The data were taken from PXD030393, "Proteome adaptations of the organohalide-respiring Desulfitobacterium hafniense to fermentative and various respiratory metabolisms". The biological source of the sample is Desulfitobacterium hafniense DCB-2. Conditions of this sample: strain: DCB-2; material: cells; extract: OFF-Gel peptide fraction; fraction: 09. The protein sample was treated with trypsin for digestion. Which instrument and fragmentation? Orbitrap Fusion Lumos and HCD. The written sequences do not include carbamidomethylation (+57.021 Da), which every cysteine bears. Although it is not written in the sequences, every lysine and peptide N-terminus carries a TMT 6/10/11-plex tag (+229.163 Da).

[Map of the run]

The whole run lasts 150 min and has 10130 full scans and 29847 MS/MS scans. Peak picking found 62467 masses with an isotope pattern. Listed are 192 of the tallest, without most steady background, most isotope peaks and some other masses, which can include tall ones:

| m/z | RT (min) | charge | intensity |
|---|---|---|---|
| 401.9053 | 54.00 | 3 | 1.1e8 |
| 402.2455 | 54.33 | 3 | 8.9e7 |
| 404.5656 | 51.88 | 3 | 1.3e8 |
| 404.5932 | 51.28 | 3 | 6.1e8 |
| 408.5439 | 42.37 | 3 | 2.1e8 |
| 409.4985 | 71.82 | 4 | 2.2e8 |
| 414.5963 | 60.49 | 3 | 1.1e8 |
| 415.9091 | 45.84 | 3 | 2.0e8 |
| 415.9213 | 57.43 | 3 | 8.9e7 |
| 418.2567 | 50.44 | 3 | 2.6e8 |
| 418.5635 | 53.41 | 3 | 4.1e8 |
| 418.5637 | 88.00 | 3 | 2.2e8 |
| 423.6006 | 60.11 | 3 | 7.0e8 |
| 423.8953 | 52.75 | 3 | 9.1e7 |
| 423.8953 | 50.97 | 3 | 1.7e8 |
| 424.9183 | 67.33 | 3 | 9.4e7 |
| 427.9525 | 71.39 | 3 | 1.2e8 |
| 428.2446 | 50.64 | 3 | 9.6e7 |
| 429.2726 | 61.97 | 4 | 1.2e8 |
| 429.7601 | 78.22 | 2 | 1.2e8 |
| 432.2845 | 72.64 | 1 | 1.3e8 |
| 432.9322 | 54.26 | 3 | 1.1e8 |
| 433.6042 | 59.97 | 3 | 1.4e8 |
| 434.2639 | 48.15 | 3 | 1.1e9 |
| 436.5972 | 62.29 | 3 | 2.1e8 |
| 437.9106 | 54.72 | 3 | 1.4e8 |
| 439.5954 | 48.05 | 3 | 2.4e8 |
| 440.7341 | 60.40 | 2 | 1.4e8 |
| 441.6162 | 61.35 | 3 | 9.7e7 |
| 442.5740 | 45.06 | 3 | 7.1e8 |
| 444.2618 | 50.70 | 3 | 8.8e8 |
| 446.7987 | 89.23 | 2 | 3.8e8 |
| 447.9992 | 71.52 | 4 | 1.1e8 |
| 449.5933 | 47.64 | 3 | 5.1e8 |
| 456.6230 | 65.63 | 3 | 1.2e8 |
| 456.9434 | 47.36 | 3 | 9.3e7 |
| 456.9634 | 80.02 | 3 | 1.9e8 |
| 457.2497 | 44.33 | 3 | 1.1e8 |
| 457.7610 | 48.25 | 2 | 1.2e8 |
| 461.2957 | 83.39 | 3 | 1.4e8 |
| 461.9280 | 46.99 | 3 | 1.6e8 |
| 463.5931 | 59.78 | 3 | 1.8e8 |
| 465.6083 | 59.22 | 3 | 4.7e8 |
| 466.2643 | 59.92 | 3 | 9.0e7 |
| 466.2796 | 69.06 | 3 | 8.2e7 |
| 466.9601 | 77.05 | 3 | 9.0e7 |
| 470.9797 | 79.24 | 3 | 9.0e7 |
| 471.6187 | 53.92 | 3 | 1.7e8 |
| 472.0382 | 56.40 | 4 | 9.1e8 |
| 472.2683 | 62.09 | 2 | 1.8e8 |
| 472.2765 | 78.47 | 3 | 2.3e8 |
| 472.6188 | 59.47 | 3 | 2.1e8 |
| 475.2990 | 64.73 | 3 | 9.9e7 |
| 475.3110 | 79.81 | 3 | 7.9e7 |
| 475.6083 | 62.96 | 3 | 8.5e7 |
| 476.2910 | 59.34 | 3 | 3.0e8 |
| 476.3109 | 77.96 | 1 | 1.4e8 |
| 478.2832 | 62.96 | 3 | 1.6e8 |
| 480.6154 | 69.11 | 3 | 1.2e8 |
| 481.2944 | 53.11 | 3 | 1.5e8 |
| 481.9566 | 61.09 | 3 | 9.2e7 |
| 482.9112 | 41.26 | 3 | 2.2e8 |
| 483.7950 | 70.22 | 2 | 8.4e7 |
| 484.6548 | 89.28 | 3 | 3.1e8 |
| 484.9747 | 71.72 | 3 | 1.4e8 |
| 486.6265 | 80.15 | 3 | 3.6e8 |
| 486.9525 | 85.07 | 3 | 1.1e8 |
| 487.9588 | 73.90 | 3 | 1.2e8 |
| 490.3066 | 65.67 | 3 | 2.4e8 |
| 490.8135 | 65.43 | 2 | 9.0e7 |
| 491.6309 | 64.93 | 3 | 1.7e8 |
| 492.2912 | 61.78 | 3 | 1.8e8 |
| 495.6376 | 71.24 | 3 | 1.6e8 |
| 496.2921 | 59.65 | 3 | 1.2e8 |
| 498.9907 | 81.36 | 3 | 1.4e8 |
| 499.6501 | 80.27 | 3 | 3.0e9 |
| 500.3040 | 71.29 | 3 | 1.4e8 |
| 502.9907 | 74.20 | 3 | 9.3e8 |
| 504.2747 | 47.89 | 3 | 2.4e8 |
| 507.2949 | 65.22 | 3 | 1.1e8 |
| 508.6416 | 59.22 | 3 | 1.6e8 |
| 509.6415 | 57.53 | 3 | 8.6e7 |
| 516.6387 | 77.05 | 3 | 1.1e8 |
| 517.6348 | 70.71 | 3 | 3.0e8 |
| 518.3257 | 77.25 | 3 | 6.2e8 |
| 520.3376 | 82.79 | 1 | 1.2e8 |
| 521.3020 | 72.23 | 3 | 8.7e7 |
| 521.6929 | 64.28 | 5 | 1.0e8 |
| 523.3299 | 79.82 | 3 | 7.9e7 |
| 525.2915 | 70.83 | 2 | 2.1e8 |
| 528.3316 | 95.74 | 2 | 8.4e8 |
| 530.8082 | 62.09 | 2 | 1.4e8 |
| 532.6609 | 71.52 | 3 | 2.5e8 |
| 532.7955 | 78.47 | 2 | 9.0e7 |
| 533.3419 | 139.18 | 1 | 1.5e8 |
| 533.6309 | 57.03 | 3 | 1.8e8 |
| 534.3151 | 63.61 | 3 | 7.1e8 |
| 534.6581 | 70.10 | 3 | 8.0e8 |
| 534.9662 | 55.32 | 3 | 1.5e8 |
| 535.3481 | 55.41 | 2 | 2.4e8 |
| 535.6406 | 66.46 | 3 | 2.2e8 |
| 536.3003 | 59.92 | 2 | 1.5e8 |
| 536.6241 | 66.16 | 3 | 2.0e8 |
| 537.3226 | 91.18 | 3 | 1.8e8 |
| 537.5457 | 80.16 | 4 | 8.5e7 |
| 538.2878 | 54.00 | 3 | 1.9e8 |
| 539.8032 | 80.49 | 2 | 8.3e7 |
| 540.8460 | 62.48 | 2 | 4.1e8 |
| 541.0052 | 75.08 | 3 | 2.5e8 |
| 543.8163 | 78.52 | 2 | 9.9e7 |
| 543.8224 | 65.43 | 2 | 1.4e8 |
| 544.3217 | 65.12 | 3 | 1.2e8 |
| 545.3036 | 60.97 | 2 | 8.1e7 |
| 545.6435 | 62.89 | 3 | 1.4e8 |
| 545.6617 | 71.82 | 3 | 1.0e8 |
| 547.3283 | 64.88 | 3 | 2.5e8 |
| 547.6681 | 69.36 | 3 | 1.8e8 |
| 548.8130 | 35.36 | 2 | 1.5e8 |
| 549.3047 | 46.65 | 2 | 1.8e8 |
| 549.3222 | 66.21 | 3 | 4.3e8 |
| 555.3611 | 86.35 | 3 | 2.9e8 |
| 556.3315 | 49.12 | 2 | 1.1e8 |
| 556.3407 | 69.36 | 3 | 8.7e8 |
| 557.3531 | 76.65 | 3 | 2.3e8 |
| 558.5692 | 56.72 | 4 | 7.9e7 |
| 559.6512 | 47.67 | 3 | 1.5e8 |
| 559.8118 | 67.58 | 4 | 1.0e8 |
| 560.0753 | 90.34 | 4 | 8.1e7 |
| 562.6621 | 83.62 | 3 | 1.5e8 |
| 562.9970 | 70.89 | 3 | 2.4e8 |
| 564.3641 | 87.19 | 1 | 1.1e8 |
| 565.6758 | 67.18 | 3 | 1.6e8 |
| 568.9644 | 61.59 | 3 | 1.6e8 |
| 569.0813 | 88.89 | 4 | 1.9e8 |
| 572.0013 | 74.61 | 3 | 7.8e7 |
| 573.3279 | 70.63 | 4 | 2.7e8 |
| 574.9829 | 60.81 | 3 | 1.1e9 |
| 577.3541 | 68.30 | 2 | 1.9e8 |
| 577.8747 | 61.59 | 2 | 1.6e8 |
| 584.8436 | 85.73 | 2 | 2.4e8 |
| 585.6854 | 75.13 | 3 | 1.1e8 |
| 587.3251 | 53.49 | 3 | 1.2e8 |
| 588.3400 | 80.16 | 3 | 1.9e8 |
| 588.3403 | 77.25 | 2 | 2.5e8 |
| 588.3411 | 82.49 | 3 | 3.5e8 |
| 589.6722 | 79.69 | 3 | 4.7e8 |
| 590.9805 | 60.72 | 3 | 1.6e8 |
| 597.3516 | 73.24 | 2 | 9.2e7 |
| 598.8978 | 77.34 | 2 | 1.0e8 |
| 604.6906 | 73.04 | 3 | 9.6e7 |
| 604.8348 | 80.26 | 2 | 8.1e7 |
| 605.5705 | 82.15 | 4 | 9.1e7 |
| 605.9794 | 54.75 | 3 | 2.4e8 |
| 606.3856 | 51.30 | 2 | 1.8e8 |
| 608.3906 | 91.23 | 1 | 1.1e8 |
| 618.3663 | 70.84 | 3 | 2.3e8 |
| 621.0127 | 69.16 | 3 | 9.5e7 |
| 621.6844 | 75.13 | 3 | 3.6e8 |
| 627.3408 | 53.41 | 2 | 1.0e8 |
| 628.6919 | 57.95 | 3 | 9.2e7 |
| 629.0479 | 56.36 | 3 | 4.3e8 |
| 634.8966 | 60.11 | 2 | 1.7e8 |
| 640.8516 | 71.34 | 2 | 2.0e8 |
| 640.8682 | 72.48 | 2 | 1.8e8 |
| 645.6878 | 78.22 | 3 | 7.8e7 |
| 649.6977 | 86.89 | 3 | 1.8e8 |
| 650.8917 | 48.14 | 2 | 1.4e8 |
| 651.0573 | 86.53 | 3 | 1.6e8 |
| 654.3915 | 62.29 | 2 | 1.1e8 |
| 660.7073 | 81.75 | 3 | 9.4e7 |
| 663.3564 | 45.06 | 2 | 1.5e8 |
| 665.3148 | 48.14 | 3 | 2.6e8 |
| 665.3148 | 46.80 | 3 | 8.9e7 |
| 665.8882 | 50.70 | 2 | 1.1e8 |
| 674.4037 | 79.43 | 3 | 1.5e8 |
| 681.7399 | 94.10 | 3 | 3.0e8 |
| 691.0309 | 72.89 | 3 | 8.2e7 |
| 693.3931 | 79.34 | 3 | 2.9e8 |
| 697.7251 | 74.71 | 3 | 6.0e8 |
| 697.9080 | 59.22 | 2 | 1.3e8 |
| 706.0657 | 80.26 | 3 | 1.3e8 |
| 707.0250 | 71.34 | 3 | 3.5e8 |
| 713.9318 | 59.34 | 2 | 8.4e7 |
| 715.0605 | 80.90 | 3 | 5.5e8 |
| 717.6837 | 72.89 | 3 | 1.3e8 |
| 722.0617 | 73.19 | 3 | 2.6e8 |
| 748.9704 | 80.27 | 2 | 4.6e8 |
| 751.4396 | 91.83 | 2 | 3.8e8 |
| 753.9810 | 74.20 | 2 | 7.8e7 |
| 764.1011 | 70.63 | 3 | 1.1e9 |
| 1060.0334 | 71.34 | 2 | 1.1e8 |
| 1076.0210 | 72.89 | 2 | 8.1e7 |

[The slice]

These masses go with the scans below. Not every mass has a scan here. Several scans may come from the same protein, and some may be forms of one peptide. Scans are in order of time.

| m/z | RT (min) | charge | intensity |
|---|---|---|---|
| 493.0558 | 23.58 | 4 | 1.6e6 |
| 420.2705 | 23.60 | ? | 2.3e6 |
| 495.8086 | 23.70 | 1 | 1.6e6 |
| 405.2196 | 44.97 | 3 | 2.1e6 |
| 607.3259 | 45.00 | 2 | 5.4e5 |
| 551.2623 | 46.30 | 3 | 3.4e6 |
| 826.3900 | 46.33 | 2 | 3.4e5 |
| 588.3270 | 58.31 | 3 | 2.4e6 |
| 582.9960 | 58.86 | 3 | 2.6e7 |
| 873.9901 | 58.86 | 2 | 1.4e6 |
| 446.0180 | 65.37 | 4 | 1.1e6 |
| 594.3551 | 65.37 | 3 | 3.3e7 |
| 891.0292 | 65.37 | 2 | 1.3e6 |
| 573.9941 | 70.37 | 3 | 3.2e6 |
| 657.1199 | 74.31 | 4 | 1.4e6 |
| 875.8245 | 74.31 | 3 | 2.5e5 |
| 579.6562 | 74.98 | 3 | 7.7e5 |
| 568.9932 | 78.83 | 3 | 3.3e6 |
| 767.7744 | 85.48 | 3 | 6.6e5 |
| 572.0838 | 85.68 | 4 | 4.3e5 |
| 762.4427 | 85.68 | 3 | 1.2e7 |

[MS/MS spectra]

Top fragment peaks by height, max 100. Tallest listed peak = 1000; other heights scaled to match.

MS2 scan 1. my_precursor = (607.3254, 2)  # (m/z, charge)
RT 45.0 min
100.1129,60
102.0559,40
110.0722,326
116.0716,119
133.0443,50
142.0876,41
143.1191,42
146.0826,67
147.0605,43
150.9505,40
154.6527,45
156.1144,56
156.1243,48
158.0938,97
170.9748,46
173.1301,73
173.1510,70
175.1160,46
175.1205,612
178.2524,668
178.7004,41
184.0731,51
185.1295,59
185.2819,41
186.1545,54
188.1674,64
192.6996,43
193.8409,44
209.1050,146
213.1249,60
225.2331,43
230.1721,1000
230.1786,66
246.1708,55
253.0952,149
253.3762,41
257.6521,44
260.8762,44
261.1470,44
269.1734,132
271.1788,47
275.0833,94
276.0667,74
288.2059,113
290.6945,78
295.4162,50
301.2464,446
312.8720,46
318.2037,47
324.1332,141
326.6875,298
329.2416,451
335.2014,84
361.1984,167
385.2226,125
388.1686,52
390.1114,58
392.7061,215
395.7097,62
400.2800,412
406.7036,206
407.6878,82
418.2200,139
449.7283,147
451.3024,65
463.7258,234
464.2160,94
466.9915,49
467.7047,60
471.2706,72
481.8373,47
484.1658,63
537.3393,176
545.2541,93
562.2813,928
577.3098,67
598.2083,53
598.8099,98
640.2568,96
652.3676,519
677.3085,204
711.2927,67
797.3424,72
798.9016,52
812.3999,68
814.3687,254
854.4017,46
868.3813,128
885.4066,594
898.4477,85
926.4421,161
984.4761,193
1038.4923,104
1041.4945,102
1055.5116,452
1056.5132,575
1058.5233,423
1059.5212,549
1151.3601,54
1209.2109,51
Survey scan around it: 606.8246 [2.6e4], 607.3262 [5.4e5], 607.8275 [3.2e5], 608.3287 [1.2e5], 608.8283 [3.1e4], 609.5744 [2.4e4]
Plausible peptides:
#1 VAHDCNLR, 99%
Marked peaks: 110.0722 [H immonium], 133.0443 [C(cam) immonium], 158.0938 [y1-NH3], 175.1205 [y1], 209.1050 [internal-AH], 230.1721 [intact tag], 253.0952 [internal-HD], 271.1788 [y2-NH3], 275.0833 [internal-CN], 276.0667 [internal-DC], 288.2059 [y2], 301.2464 [a1], 324.1332 [internal-AHD], 326.6875 [b4²⁺], 329.2416 [b1], 385.2226 [y3-NH3], 388.1686 [internal-CNL], 390.1114 [internal-DCN], 400.2800 [b2], 406.7036 [b5²⁺], 407.6878 [y6²⁺], 463.7258 [b6²⁺], 484.1658 [internal-AHDC], 537.3393 [b3], 545.2541 [y4-NH3], 562.2813 [y4], 598.8099 [p-NH3²⁺], 652.3676 [b4], 677.3085 [y5], 797.3424 [y6-NH3], 812.3999 [b5], 814.3687 [y6], 868.3813 [y7-NH3], 885.4066 [y7], 898.4477 [a6], 926.4421 [b6]

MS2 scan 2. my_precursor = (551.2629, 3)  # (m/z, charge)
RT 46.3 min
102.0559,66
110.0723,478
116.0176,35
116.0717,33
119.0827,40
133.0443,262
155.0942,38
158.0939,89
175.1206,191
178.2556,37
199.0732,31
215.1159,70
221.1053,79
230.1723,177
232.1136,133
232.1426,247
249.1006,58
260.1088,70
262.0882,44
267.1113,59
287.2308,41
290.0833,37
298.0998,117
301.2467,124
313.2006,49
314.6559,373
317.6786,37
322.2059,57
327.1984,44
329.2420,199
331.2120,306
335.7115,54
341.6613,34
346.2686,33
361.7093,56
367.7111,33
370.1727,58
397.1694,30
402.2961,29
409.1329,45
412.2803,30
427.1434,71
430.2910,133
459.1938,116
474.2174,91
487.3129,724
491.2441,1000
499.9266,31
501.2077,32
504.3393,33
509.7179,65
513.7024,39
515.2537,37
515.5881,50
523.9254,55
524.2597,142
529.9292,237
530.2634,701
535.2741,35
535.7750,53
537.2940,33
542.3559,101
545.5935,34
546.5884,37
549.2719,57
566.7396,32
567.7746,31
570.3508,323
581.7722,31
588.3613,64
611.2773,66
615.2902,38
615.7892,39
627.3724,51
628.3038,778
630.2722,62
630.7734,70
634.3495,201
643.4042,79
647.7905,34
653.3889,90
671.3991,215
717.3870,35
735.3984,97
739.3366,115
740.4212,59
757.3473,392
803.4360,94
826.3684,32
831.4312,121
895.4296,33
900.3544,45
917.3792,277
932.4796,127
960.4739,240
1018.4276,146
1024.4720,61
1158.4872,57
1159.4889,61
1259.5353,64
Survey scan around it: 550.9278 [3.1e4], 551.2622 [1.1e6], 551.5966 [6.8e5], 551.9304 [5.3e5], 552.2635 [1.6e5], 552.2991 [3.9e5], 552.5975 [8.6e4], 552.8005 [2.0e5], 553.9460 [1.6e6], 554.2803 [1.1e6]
Plausible peptides:
#1 VTGM[Oxidation]TCEHCVGR, 99%
Marked peaks: 102.0559 [E immonium], 110.0723 [H immonium], 133.0443 [C(cam) immonium], 158.0939 [y1-NH3], 175.1206 [y1], 215.1159 [y2-NH3], 230.1723 [intact tag], 232.1136 [internal-CV-CO], 232.1426 [y2], 249.1006 [internal-EH-H2O], 260.1088 [internal-CV], 262.0882 [internal-TC], 267.1113 [internal-EH], 290.0833 [internal-CE], 298.0998 [internal-HC], 301.2467 [a1], 313.2006 [y3-H2O], 314.6559 [y5²⁺], 329.2420 [b1], 331.2120 [y3], 370.1727 [y6-H2O²⁺], 397.1694 [internal-HCV], 402.2961 [a2], 409.1329 [internal-CEH-H2O], 412.2803 [b2-H2O], 427.1434 [internal-CEH], 430.2910 [b2], 459.1938 [y7²⁺], 474.2174 [y4-NH3], 487.3129 [b3], 491.2441 [y4], 501.2077 [y8-NH3²⁺], 509.7179 [y8²⁺], 529.9292 [p-CH4SO³⁺], 570.3508 [b4-CH4SO], 611.2773 [y5-NH3], 628.3038 [y5], 634.3495 [b4], 671.3991 [b5-CH4SO], 717.3870 [b5-H2O], 735.3984 [b5], 739.3366 [b11²⁺], 757.3473 [y6], 831.4312 [b6-CH4SO], 895.4296 [b6], 900.3544 [y7-NH3], 917.3792 [y7], 960.4739 [b7-CH4SO], 1018.4276 [y8], 1024.4720 [b7], 1158.4872 [y10-CH4SO], 1159.4889 [y10-CH4SO+i], 1259.5353 [y11-CH4SO]

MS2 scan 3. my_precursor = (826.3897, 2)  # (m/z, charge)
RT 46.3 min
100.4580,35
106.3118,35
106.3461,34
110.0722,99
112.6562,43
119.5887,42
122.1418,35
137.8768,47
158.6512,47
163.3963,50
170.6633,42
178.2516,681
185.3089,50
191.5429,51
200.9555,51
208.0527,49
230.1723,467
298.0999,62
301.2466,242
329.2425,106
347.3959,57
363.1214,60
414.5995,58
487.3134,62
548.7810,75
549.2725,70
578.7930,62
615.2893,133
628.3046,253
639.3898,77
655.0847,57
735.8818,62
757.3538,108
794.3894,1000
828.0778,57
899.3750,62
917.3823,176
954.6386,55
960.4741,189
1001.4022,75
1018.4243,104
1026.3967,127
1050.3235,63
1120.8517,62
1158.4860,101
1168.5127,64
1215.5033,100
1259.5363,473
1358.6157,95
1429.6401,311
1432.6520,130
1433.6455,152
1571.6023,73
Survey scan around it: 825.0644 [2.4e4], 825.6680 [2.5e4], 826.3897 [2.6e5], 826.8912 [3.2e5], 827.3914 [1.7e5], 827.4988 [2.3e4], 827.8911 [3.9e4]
The same neutral mass as scan 2, at another charge and at about the same time. Shared peaks include that scan's b1, b3, y5, y6, y7 and y8.
Plausible peptides:
#1 VTGM[Oxidation]TCEHCVGR, 99%
Marked peaks: 110.0722 [H immonium], 230.1723 [intact tag], 301.2466 [a1], 329.2425 [b1], 487.3134 [b3], 628.3046 [y5], 757.3538 [y6], 794.3894 [p-CH4SO²⁺], 899.3750 [y7-H2O], 917.3823 [y7], 960.4741 [b7-CH4SO], 1001.4022 [y8-NH3], 1018.4243 [y8], 1158.4860 [y10-CH4SO], 1259.5363 [y11-CH4SO]

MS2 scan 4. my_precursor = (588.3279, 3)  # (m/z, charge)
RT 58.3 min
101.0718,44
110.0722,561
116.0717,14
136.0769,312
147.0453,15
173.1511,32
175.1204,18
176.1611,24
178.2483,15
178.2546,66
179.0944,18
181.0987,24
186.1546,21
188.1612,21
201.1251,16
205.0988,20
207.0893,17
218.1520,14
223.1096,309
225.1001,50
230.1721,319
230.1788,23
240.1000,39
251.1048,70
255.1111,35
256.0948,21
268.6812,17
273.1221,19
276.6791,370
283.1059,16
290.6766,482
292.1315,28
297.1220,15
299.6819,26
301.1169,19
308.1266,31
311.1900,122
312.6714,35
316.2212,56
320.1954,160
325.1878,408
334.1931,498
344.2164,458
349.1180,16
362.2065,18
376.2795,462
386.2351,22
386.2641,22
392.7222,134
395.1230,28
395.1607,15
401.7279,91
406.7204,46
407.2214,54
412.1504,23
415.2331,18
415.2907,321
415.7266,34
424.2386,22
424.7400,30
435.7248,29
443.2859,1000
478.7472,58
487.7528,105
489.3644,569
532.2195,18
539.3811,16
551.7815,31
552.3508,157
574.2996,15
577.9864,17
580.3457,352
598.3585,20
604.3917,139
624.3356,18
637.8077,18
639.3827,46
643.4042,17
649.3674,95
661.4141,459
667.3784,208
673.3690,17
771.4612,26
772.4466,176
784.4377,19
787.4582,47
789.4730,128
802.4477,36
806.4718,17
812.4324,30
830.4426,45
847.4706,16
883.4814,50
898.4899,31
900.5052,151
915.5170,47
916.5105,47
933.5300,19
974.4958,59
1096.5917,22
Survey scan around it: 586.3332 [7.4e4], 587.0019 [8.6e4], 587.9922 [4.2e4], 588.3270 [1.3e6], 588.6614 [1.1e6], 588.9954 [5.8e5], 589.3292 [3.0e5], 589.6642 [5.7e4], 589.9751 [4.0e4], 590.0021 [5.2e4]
Plausible peptides: not identified

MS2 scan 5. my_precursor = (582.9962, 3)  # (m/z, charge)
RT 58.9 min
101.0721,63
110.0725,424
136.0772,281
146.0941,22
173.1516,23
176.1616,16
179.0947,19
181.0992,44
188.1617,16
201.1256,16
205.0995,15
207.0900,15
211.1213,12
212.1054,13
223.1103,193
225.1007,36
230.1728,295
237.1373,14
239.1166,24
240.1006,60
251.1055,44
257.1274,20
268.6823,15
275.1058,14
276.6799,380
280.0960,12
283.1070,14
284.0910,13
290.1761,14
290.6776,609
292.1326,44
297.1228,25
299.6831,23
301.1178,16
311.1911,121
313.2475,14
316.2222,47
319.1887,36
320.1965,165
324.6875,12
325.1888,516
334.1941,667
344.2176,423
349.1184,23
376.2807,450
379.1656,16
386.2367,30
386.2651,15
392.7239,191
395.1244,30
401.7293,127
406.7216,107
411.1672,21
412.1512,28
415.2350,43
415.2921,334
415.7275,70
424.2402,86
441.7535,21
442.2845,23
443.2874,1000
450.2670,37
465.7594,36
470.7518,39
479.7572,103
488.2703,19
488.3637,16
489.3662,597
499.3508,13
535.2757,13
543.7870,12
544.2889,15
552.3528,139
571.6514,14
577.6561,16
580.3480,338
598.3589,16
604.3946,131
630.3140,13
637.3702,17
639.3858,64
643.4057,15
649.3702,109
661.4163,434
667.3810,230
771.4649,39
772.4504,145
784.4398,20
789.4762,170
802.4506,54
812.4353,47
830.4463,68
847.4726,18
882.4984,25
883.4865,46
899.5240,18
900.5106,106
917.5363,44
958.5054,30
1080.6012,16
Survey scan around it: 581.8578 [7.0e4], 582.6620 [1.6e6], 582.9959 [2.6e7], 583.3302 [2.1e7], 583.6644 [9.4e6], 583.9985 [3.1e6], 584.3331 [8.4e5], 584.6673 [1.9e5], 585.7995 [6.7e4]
Plausible peptides:
#1 NVHSYQQGDLK, 99%
Marked peaks: 101.0721 [Q immonium], 110.0725 [H immonium], 136.0772 [Y immonium], 207.0900 [internal-HS-H2O], 223.1103 [internal-SY-CO], 225.1007 [internal-HS], 230.1728 [intact tag], 237.1373 [internal-VH], 251.1055 [internal-SY], 257.1274 [internal-QQ], 290.6776 [b3²⁺], 292.1326 [internal-YQ], 301.1178 [internal-QGD], 316.2222 [a1], 325.1888 [b4-H2O²⁺], 334.1941 [b4²⁺], 344.2176 [b1], 376.2807 [y1], 379.1656 [internal-SYQ], 386.2367 [y5-H2O²⁺], 406.7216 [b5-H2O²⁺], 415.2921 [a2], 415.7275 [b5²⁺], 443.2874 [b2], 450.2670 [y6-H2O²⁺], 470.7518 [b6-H2O²⁺], 479.7572 [b6²⁺], 489.3662 [y2], 535.2757 [b7-NH3²⁺], 543.7870 [b7²⁺], 544.2889 [b7²⁺+i], 552.3528 [a3], 580.3480 [b3], 604.3946 [y3], 639.3858 [a4], 643.4057 [y4-H2O], 649.3702 [b4-H2O], 661.4163 [y4], 667.3810 [b4], 771.4649 [y5-H2O], 772.4504 [y5-NH3], 789.4762 [y5], 802.4506 [a5], 812.4353 [b5-H2O], 830.4463 [b5], 899.5240 [y6-H2O], 900.5106 [y6-NH3], 917.5363 [y6], 958.5054 [b6], 1080.6012 [y7]

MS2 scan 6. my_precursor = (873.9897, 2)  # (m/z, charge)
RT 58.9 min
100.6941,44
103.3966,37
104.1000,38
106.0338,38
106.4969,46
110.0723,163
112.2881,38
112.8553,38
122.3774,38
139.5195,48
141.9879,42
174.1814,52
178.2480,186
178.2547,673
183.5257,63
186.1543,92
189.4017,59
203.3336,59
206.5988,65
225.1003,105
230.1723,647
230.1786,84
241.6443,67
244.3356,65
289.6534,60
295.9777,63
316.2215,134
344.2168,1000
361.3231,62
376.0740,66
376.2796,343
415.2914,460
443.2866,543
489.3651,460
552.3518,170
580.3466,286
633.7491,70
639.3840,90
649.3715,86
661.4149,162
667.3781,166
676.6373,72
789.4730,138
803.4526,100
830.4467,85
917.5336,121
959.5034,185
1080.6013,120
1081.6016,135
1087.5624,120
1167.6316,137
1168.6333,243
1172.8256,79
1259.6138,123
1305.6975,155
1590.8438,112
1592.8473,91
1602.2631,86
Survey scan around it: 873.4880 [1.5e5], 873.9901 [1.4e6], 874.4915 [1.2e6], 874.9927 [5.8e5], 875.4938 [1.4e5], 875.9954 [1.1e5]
Same neutral mass as scan 5, in a different charge state and at about the same time. The peaks in common include that scan's b4, b5, y1, y2, y4, y5, y6 and y7.
Plausible peptides:
#1 NVHSYQQGDLK, 99%
Marked peaks: 110.0723 [H immonium], 225.1003 [internal-HS], 230.1723 [intact tag], 316.2215 [a1], 344.2168 [b1], 376.2796 [y1], 415.2914 [a2], 443.2866 [b2], 489.3651 [y2], 552.3518 [a3], 580.3466 [b3], 639.3840 [a4], 649.3715 [b4-H2O], 661.4149 [y4], 667.3781 [b4], 789.4730 [y5], 830.4467 [b5], 917.5336 [y6], 1080.6013 [y7], 1081.6016 [y7+i], 1167.6316 [y8]

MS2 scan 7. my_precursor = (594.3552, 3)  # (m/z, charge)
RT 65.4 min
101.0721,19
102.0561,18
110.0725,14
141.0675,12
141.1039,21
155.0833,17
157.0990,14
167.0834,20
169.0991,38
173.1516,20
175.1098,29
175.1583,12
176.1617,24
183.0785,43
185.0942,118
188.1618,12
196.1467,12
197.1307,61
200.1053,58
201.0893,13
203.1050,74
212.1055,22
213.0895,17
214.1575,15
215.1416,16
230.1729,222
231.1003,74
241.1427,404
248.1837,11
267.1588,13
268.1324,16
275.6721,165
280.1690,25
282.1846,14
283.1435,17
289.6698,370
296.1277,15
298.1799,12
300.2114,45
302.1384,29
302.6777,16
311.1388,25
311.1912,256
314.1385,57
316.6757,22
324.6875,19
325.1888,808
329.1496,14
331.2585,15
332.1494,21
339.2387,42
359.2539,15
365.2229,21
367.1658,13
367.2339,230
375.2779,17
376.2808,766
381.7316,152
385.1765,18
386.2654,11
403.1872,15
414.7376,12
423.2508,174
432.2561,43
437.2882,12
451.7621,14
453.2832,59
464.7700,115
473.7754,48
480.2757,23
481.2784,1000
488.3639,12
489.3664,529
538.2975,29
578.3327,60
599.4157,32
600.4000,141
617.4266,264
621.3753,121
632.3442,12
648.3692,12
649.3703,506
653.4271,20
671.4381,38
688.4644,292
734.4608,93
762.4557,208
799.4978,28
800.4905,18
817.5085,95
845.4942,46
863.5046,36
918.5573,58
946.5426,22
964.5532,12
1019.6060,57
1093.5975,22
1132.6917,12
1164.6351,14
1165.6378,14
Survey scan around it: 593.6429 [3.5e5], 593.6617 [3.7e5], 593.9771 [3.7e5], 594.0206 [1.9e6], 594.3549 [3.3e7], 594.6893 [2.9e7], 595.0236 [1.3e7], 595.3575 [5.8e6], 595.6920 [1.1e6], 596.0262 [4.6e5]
Plausible peptides:
#1 HNPAITTEAQIK, 99%
Marked peaks: 101.0721 [Q immonium], 102.0561 [E immonium], 110.0725 [H immonium], 141.1039 [internal-PA-CO], 169.0991 [internal-PA], 175.1098 [internal-TT-CO], 183.0785 [internal-EA-H2O], 185.0942 [internal-TT-H2O], 197.1307 [internal-IT-H2O], 200.1053 [internal-AQ], 201.0893 [internal-EA], 203.1050 [internal-TT], 212.1055 [internal-NP], 213.0895 [internal-TE-H2O], 215.1416 [internal-IT], 230.1729 [intact tag], 231.1003 [internal-TE], 241.1427 [b2²⁺], 282.1846 [internal-PAI], 283.1435 [internal-NPA], 289.6698 [b3²⁺], 302.1384 [internal-TEA], 311.1388 [internal-EAQ-H2O], 314.1385 [internal-TTE-H2O], 316.6757 [b4-NH3²⁺], 325.1888 [b4²⁺], 329.1496 [internal-EAQ], 332.1494 [internal-TTE], 339.2387 [a1], 359.2539 [y1-NH3], 367.2339 [b1], 376.2808 [y1], 381.7316 [b5²⁺], 403.1872 [internal-TTEA], 423.2508 [b6-H2O²⁺], 432.2561 [b6²⁺], 453.2832 [a2], 473.7754 [b7-H2O²⁺], 481.2784 [b2], 489.3664 [y2], 538.2975 [b8-H2O²⁺], 578.3327 [b3], 599.4157 [y3-H2O], 600.4000 [y3-NH3], 617.4266 [y3], 621.3753 [a4], 632.3442 [b4-NH3], 649.3703 [b4], 671.4381 [y4-NH3], 688.4644 [y4], 734.4608 [a5], 762.4557 [b5], 799.4978 [y5-H2O], 817.5085 [y5], 845.4942 [b6-H2O], 863.5046 [b6], 918.5573 [y6], 946.5426 [b7-H2O], 964.5532 [b7], 1019.6060 [y7], 1093.5975 [b8], 1132.6917 [y8], 1164.6351 [b9], 1165.6378 [b9+i]

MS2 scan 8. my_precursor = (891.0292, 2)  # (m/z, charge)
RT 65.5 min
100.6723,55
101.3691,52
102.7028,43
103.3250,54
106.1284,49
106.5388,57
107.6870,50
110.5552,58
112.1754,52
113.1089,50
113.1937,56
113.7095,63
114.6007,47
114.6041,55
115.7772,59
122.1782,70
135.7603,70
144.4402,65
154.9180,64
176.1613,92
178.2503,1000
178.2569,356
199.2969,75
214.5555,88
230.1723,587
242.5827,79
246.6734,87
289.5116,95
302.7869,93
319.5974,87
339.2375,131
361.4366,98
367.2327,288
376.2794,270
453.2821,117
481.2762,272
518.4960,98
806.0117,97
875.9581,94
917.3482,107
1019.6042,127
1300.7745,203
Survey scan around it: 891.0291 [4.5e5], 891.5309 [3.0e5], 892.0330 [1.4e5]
Same neutral mass as scan 7, in a different charge state and at about the same time. Recurring here: that scan's b1, b2, y1 and y7.
Plausible peptides:
#1 HNPAITTEAQIK, 90%
Marked peaks: 230.1723 [intact tag], 339.2375 [a1], 367.2327 [b1], 376.2794 [y1], 453.2821 [a2], 481.2762 [b2], 1019.6042 [y7], 1300.7745 [y10]

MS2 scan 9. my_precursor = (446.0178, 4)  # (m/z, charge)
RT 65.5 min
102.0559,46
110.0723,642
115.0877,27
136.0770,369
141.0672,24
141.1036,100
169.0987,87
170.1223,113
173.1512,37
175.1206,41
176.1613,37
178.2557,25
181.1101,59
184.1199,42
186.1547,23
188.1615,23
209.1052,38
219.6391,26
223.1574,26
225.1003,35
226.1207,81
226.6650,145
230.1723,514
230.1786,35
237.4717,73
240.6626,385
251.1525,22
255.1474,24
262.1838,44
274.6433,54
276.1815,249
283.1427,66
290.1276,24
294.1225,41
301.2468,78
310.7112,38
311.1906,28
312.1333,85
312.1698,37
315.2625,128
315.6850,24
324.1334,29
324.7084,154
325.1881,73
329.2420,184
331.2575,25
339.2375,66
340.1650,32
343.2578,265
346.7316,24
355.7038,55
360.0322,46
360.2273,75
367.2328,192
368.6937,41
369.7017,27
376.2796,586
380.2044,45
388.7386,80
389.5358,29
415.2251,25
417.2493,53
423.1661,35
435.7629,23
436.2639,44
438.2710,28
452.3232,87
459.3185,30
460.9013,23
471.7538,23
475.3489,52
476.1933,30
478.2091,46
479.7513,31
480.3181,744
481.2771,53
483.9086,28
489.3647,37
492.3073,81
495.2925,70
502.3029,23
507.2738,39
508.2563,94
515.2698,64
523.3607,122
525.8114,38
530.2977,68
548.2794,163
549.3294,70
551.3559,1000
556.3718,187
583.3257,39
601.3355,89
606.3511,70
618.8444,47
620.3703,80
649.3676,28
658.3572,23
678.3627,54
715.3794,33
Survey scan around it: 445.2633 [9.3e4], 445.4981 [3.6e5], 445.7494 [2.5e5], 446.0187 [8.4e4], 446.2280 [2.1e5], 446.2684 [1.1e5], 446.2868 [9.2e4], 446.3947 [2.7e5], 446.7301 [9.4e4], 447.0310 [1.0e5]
The same neutral mass as scan 7, at another charge and at about the same time. Shared peaks include scan 7's b1, b2, b4, b4²⁺, y1 and y2.
Plausible peptides:
#1 HNPAITTEAQIK, 90%
Marked peaks: 102.0559 [E immonium], 110.0723 [H immonium], 184.1199 [b1²⁺], 230.1723 [intact tag], 325.1881 [b4²⁺], 339.2375 [a1], 367.2328 [b1], 376.2796 [y1], 481.2771 [b2], 489.3647 [y2], 649.3676 [b4]
Likely also present: HAGYGLGFER/3 at m/z 445.91, with 175.1206 [y1], 438.2710 [b2], 495.2925 [b3], 508.2563 [y4], 658.3572 [b4], 678.3627 [y6], 715.3794 [b5]

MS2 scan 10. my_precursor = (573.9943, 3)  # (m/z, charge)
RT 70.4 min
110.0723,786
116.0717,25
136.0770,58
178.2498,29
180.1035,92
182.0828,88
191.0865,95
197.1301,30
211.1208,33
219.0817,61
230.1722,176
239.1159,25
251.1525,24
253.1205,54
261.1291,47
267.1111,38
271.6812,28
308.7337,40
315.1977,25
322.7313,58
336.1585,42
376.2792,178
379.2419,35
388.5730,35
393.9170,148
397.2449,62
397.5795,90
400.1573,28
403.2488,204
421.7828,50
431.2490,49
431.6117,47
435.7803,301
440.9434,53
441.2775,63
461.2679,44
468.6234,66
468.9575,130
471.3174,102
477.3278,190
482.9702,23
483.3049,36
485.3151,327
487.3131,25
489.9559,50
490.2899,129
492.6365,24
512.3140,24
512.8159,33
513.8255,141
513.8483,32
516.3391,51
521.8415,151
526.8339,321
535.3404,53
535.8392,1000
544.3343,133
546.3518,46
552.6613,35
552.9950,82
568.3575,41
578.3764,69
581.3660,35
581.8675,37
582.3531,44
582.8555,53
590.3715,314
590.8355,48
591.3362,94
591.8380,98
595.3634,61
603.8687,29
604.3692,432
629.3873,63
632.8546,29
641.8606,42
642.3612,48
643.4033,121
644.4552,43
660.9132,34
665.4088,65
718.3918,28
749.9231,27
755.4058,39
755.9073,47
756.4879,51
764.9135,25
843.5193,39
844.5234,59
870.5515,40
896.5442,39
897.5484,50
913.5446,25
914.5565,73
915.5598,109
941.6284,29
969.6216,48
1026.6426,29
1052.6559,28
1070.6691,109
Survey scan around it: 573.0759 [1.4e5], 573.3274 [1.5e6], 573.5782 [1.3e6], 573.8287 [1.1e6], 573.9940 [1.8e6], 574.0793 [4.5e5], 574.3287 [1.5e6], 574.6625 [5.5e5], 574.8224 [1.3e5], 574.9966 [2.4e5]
Plausible peptides:
#1 GKPEVTHLM[Oxidation]AY, 99%
Marked peaks: 110.0723 [H immonium], 136.0770 [Y immonium], 182.0828 [y1], 191.0865 [internal-M[Oxidation]A-CO], 211.1208 [internal-TH-CO], 219.0817 [internal-M[Oxidation]A], 230.1722 [intact tag], 239.1159 [internal-TH], 251.1525 [internal-HL], 253.1205 [y2], 261.1291 [internal-LM[Oxidation]], 322.7313 [b2²⁺], 336.1585 [y3-CH4SO], 400.1573 [y3], 435.7803 [b4²⁺], 485.3151 [b5²⁺], 526.8339 [b6-H2O²⁺], 535.8392 [b6²⁺], 552.6613 [p-CH4SO³⁺], 595.3634 [b7-H2O²⁺], 604.3692 [b7²⁺], 644.4552 [b2], 660.9132 [b8²⁺], 870.5515 [b4], 941.6284 [a5], 969.6216 [b5], 1052.6559 [b6-H2O], 1070.6691 [b6]

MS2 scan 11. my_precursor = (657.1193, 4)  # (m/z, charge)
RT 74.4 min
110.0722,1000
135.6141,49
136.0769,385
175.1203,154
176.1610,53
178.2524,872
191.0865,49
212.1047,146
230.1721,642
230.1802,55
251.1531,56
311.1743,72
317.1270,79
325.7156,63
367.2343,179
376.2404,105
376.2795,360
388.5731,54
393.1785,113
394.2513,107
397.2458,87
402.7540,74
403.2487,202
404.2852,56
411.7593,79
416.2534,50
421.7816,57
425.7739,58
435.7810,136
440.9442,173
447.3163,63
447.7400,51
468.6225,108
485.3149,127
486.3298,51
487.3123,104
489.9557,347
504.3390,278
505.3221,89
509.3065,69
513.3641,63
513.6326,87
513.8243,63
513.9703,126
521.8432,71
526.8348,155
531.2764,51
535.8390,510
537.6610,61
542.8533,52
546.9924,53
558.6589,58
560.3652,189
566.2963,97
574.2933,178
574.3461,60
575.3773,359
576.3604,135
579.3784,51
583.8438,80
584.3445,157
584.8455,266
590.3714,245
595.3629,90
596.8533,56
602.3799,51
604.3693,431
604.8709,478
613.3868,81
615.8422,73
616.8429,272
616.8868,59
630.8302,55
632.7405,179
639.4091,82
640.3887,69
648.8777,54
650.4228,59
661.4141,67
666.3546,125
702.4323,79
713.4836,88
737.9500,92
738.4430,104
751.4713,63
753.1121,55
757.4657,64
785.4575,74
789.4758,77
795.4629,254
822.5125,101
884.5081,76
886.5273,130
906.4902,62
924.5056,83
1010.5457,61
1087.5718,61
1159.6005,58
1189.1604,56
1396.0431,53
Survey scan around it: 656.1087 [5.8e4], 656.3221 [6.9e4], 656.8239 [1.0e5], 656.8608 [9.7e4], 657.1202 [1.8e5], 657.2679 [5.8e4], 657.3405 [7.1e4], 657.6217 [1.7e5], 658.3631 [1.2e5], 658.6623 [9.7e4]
Relative to scan 10, the neutral mass is about 905.49 Da heavier. Shared peaks include scan 10's b4²⁺, b5²⁺, b6²⁺ and b7²⁺. Shifted by that mass: that scan's y1 to 1087.5718 (y7 here).
Plausible peptides:
#1 GKPEVTHLM[Oxidation]AYEGYAQK, 99%
Marked peaks: 110.0722 [H immonium], 136.0769 [Y immonium], 230.1721 [intact tag], 376.2795 [y1], 403.2487 [b7³⁺], 435.7810 [b4²⁺], 440.9442 [b8³⁺], 485.3149 [b5²⁺], 486.3298 [y2-H2O], 487.3123 [y2-NH3], 489.9557 [b9³⁺], 504.3390 [y2], 513.6326 [b10³⁺], 513.9703 [b10³⁺+i], 526.8348 [b6-H2O²⁺], 535.8390 [b6²⁺], 575.3773 [y3], 595.3629 [b7-H2O²⁺], 604.3693 [b7²⁺], 604.8709 [b7²⁺+i], 738.4430 [y4], 795.4629 [y5], 906.4902 [y6-H2O], 924.5056 [y6], 1087.5718 [y7]

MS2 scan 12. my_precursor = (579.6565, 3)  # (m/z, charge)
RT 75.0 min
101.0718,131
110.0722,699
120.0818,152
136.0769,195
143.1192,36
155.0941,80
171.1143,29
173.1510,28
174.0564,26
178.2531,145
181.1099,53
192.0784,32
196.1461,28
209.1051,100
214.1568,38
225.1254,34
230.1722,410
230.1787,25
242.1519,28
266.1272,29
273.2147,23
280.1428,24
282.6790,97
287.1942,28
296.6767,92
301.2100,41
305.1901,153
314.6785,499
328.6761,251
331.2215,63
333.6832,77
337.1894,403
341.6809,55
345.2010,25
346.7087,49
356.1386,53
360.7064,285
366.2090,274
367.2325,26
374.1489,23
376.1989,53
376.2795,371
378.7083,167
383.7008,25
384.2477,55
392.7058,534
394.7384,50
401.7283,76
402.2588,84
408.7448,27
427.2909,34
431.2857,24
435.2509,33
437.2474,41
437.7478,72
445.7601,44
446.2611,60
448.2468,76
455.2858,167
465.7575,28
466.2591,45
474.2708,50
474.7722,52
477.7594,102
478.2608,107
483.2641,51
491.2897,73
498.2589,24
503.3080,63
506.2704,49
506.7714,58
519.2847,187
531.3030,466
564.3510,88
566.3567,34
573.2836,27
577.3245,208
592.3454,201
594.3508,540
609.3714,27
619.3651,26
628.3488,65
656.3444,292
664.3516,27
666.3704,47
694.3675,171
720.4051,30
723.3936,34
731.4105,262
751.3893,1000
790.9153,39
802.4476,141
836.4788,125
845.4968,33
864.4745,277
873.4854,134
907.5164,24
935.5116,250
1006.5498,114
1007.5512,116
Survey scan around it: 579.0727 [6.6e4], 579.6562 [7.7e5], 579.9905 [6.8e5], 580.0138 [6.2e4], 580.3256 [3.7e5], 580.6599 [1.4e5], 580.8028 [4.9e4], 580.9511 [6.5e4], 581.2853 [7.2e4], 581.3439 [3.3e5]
Plausible peptides:
#1 TAEYGIAAHW[Dioxidation]K, 90%
Marked peaks: 110.0722 [H immonium], 136.0769 [Y immonium], 143.1192 [internal-GI-CO], 171.1143 [internal-GI], 181.1099 [internal-AH-CO], 209.1051 [internal-AH], 230.1722 [intact tag], 242.1519 [internal-GIA], 280.1428 [internal-AAH], 331.2215 [b1], 356.1386 [internal-HW[Dioxidation]], 366.2090 [y3²⁺], 376.2795 [y1], 384.2477 [b2-H2O], 401.7283 [y4²⁺], 402.2588 [b2], 437.2474 [y5²⁺], 503.3080 [a3], 531.3030 [b3], 577.3245 [y2-NH3], 594.3508 [y2], 666.3704 [a4], 694.3675 [b4], 723.3936 [a5], 731.4105 [y3], 751.3893 [b5], 802.4476 [y4], 836.4788 [a6], 864.4745 [b6], 873.4854 [y5], 907.5164 [a7], 935.5116 [b7], 1006.5498 [b8], 1007.5512 [b8+i]

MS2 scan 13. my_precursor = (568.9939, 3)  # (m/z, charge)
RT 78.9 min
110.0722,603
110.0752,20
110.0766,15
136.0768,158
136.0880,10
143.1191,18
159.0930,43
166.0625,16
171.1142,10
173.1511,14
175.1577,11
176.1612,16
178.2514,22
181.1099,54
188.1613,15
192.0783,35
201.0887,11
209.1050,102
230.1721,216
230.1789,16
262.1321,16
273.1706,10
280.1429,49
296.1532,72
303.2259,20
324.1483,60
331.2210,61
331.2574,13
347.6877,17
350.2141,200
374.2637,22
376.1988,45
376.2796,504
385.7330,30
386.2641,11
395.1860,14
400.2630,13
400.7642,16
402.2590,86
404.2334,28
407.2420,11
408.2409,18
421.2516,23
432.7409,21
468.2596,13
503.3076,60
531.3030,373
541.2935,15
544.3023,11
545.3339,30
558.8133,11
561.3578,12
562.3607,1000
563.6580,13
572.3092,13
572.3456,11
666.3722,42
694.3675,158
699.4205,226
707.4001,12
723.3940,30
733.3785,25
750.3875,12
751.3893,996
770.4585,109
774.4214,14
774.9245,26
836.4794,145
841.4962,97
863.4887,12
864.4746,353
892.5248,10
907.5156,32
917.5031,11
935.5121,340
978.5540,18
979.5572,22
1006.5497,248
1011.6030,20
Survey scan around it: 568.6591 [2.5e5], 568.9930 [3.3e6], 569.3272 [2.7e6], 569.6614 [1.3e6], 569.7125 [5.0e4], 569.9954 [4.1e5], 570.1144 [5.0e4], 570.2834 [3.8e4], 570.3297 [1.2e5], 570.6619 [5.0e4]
Compared with scan 12, this peptide measures about 31.99 Da lighter. Shared peaks include scan 12's b2, b3, b4, b5, b6, b7, b8 and y1. Shifted by that mass, divided by the ion's charge: scan 12's y2 to 562.3607, y3 to 699.4205, y3²⁺ to 350.2141, y4 to 770.4585, y4²⁺ to 385.7330.
Plausible peptides:
#1 TAEYGIAAHWK, 99%
Marked peaks: 110.0722 [H immonium], 136.0768 [Y immonium], 143.1191 [internal-GI-CO], 159.0930 [W immonium], 171.1142 [internal-GI], 181.1099 [internal-AH-CO], 201.0887 [internal-AE], 209.1050 [internal-AH], 230.1721 [intact tag], 273.1706 [y2-NH3²⁺], 280.1429 [internal-AAH], 296.1532 [internal-HW-CO], 303.2259 [a1], 324.1483 [internal-HW], 331.2210 [b1], 350.2141 [y3²⁺], 374.2637 [a2], 376.2796 [y1], 385.7330 [y4²⁺], 395.1860 [internal-AHW], 402.2590 [b2], 421.2516 [y5²⁺], 503.3076 [a3], 531.3030 [b3], 545.3339 [y2-NH3], 562.3607 [y2], 572.3092 [b9²⁺], 666.3722 [a4], 694.3675 [b4], 699.4205 [y3], 723.3940 [a5], 733.3785 [b5-H2O], 751.3893 [b5], 770.4585 [y4], 836.4794 [a6], 841.4962 [y5], 864.4746 [b6], 907.5156 [a7], 917.5031 [b7-H2O], 935.5121 [b7], 978.5540 [a8], 979.5572 [a8+i], 1006.5497 [b8], 1011.6030 [y7]

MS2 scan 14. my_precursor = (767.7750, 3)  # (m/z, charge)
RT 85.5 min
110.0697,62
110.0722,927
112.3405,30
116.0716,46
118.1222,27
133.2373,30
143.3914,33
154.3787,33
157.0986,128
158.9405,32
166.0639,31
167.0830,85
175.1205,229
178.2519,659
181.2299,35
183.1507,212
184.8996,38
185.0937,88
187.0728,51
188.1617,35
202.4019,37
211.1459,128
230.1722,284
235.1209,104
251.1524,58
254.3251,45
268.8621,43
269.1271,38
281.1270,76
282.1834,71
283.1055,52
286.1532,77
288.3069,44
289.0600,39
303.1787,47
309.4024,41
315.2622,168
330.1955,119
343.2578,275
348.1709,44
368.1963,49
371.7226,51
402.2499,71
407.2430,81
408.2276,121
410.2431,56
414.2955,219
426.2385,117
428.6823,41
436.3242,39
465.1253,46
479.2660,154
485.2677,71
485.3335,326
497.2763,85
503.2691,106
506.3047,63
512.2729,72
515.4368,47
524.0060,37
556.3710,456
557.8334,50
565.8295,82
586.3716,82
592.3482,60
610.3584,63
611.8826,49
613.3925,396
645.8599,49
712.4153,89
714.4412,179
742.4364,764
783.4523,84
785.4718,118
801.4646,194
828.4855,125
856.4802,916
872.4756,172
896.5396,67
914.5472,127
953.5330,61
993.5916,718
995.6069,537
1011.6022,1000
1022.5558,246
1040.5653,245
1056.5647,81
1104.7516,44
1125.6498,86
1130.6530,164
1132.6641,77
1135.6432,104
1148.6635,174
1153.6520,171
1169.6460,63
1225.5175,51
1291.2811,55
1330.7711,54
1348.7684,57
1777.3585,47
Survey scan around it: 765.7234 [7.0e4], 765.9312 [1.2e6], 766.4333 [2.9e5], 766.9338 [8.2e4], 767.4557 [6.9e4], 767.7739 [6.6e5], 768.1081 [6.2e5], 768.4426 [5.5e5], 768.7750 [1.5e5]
Plausible peptides: not identified

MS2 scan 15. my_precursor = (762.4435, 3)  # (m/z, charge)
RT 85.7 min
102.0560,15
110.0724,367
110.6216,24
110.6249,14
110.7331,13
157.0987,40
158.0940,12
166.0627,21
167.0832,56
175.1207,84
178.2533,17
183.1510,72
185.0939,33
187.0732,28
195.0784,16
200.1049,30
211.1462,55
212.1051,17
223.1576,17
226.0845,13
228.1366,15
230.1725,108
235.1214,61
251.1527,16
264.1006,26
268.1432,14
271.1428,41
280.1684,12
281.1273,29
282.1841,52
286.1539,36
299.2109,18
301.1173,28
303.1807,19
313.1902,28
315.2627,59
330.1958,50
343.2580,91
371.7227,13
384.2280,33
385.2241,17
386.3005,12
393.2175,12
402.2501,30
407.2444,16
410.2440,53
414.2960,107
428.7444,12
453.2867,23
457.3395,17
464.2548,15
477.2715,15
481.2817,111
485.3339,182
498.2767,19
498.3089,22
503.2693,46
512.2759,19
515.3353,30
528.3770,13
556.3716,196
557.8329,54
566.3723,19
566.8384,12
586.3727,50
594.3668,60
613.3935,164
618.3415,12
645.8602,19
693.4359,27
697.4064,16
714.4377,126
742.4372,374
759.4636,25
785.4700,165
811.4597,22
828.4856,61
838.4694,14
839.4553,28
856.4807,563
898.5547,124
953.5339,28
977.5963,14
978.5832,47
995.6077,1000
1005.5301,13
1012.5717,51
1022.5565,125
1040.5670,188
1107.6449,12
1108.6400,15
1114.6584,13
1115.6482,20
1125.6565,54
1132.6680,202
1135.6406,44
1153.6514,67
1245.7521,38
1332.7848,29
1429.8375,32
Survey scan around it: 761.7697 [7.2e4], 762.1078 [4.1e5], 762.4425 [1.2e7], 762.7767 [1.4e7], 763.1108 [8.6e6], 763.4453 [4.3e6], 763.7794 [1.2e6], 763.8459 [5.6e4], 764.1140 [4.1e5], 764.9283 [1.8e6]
Plausible peptides:
#1 IAAAGENPSIHPLAQAIVQR, 99%
Marked peaks: 102.0560 [E immonium], 110.0724 [H immonium], 157.0987 [internal-PS-CO], 158.0940 [y1-NH3], 167.0832 [internal-PS-H2O], 175.1207 [y1], 183.1510 [internal-PL-CO], 185.0939 [internal-PS], 187.0732 [internal-GE], 200.1049 [internal-AQ], 211.1462 [internal-PL], 212.1051 [internal-NP], 223.1576 [internal-IH-CO], 228.1366 [internal-VQ], 230.1725 [intact tag], 235.1214 [internal-HP], 251.1527 [internal-IH], 271.1428 [internal-AQA], 282.1841 [internal-PLA], 286.1539 [y2-NH3], 301.1173 [internal-GEN], 303.1807 [y2], 313.1902 [internal-LAQ], 315.2627 [a1], 343.2580 [b1], 384.2280 [internal-LAQA], 385.2241 [y3-NH3], 386.3005 [a2], 402.2501 [y3], 410.2440 [internal-PLAQ], 414.2960 [b2], 457.3395 [a3], 481.2817 [internal-PLAQA], 485.3339 [b3], 498.3089 [y9²⁺], 515.3353 [y4], 528.3770 [a4], 556.3716 [b4], 566.8384 [y10²⁺], 586.3727 [y5], 594.3668 [internal-PLAQAI], 613.3935 [b5], 645.8602 [b11²⁺], 697.4064 [y6-NH3], 714.4377 [y6], 742.4372 [b6], 785.4700 [y7], 828.4856 [a7], 838.4694 [b7-H2O], 839.4553 [b7-NH3], 856.4807 [b7], 898.5547 [y8], 953.5339 [b8], 978.5832 [y9-NH3], 995.6077 [y9], 1012.5717 [a9], 1022.5565 [b9-H2O], 1040.5670 [b9], 1115.6482 [y10-NH3], 1125.6565 [a10], 1132.6680 [y10], 1135.6406 [b10-H2O], 1153.6514 [b10], 1245.7521 [y11], 1332.7848 [y12], 1429.8375 [y13]

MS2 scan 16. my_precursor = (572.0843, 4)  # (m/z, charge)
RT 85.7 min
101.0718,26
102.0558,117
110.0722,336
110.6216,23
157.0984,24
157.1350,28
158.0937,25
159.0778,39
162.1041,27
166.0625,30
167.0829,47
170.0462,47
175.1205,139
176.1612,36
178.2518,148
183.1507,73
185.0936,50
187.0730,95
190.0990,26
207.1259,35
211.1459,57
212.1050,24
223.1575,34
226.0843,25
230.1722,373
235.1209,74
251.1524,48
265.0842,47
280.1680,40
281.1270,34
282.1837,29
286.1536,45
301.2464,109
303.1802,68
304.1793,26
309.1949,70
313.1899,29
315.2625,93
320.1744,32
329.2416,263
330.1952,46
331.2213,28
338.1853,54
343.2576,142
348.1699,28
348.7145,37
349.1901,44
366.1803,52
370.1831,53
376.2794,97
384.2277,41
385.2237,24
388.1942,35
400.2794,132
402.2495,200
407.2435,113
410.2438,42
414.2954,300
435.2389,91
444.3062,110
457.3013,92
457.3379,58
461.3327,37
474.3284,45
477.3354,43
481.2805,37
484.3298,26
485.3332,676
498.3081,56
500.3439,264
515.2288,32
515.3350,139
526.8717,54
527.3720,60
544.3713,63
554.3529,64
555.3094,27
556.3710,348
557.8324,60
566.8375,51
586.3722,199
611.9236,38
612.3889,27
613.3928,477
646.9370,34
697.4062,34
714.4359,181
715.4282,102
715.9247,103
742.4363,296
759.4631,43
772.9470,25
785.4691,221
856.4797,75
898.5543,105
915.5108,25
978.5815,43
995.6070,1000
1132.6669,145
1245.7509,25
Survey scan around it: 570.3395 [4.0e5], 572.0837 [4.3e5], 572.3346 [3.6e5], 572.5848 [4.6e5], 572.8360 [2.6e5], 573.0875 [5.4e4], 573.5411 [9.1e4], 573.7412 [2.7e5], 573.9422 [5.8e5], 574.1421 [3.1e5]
The same neutral mass as scan 15, at another charge and at about the same time. The peaks in common include scan 15's y6, y7, y8, y9, y9²⁺, y10, y10²⁺ and y11.
Plausible peptides:
#1 IAAAGENPSIHPLAQAIVQR, 99%
Marked peaks: 101.0718 [Q immonium], 102.0558 [E immonium], 110.0722 [H immonium], 157.0984 [internal-PS-CO], 158.0937 [y1-NH3], 159.0778 [internal-GE-CO], 167.0829 [internal-PS-H2O], 175.1205 [y1], 183.1507 [internal-PL-CO], 185.0936 [internal-PS], 187.0730 [internal-GE], 207.1259 [internal-HP-CO], 211.1459 [internal-PL], 212.1050 [internal-NP], 223.1575 [internal-IH-CO], 230.1722 [intact tag], 235.1209 [internal-HP], 251.1524 [internal-IH], 282.1837 [internal-PLA], 286.1536 [y2-NH3], 303.1802 [y2], 313.1899 [internal-LAQ], 315.2625 [a1], 320.1744 [internal-SIH-H2O], 338.1853 [internal-SIH], 343.2576 [b1], 384.2277 [internal-LAQA], 385.2237 [y3-NH3], 402.2495 [y3], 410.2438 [internal-PLAQ], 414.2954 [b2], 435.2389 [internal-PSIH], 457.3379 [a3], 481.2805 [internal-PLAQA], 485.3332 [b3], 498.3081 [y9²⁺], 515.3350 [y4], 556.3710 [b4], 566.8375 [y10²⁺], 586.3722 [y5], 613.3928 [b5], 697.4062 [y6-NH3], 714.4359 [y6], 715.4282 [y13²⁺], 715.9247 [y13²⁺+i], 742.4363 [b6], 785.4691 [y7], 856.4797 [b7], 898.5543 [y8], 978.5815 [y9-NH3], 995.6070 [y9], 1132.6669 [y10], 1245.7509 [y11]

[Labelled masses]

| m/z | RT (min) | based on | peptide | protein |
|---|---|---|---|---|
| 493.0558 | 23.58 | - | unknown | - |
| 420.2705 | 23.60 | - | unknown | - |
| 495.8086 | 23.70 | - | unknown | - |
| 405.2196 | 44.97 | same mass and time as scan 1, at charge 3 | VAHDCNLR | Radical SAM domain protein (B8G0H7) |
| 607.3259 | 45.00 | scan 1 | VAHDCNLR | Radical SAM domain protein (B8G0H7) |
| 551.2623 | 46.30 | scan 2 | VTGM[Oxidation]TCEHCVGR | Copper-exporting P-type ATPase (B8FRI3) |
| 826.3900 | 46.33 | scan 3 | VTGM[Oxidation]TCEHCVGR | Copper-exporting P-type ATPase (B8FRI3) |
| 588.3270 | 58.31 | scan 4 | unknown | - |
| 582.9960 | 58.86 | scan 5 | NVHSYQQGDLK | Radical SAM domain protein (B8G0H7) |
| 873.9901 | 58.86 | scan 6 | NVHSYQQGDLK | Radical SAM domain protein (B8G0H7) |
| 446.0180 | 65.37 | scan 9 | HNPAITTEAQIK | Copper-exporting P-type ATPase (B8FRI3) |
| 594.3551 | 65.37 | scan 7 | HNPAITTEAQIK | Copper-exporting P-type ATPase (B8FRI3) |
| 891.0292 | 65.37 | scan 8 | HNPAITTEAQIK | Copper-exporting P-type ATPase (B8FRI3) |
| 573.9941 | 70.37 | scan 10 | GKPEVTHLM[Oxidation]AY | Copper-exporting P-type ATPase (B8FRI3) |
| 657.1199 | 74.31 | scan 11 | GKPEVTHLM[Oxidation]AYEGYAQK | Copper-exporting P-type ATPase (B8FRI3) |
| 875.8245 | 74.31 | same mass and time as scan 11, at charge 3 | GKPEVTHLM[Oxidation]AYEGYAQK | Copper-exporting P-type ATPase (B8FRI3) |
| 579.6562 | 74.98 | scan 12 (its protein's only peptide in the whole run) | TAEYGIAAHW[Dioxidation]K | GTP diphosphokinase (B8FQT9) (rests on one peptide) |
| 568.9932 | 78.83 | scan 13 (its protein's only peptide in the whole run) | TAEYGIAAHWK | GTP diphosphokinase (B8FQT9) (rests on one peptide) |
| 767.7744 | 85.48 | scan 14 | unknown | - |
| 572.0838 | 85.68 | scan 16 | IAAAGENPSIHPLAQAIVQR | Copper-exporting P-type ATPase (B8FRI3) |
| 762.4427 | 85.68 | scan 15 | IAAAGENPSIHPLAQAIVQR | Copper-exporting P-type ATPase (B8FRI3) |

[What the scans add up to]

- Scans 1, 5 and 6: 2 peptides of Radical SAM domain protein (Dhaf_4919, B8G0H7). These scans cover residues 11-21 and 117-124 of its 476 residues.
- Scans 2, 3, 7, 8, 9, 10, 11, 15 and 16: 5 peptides of Copper-exporting P-type ATPase (Dhaf_3727, B8FRI3). These scans cover residues 10-21, 131-142, 669-685 and 690-709 of its 976 residues.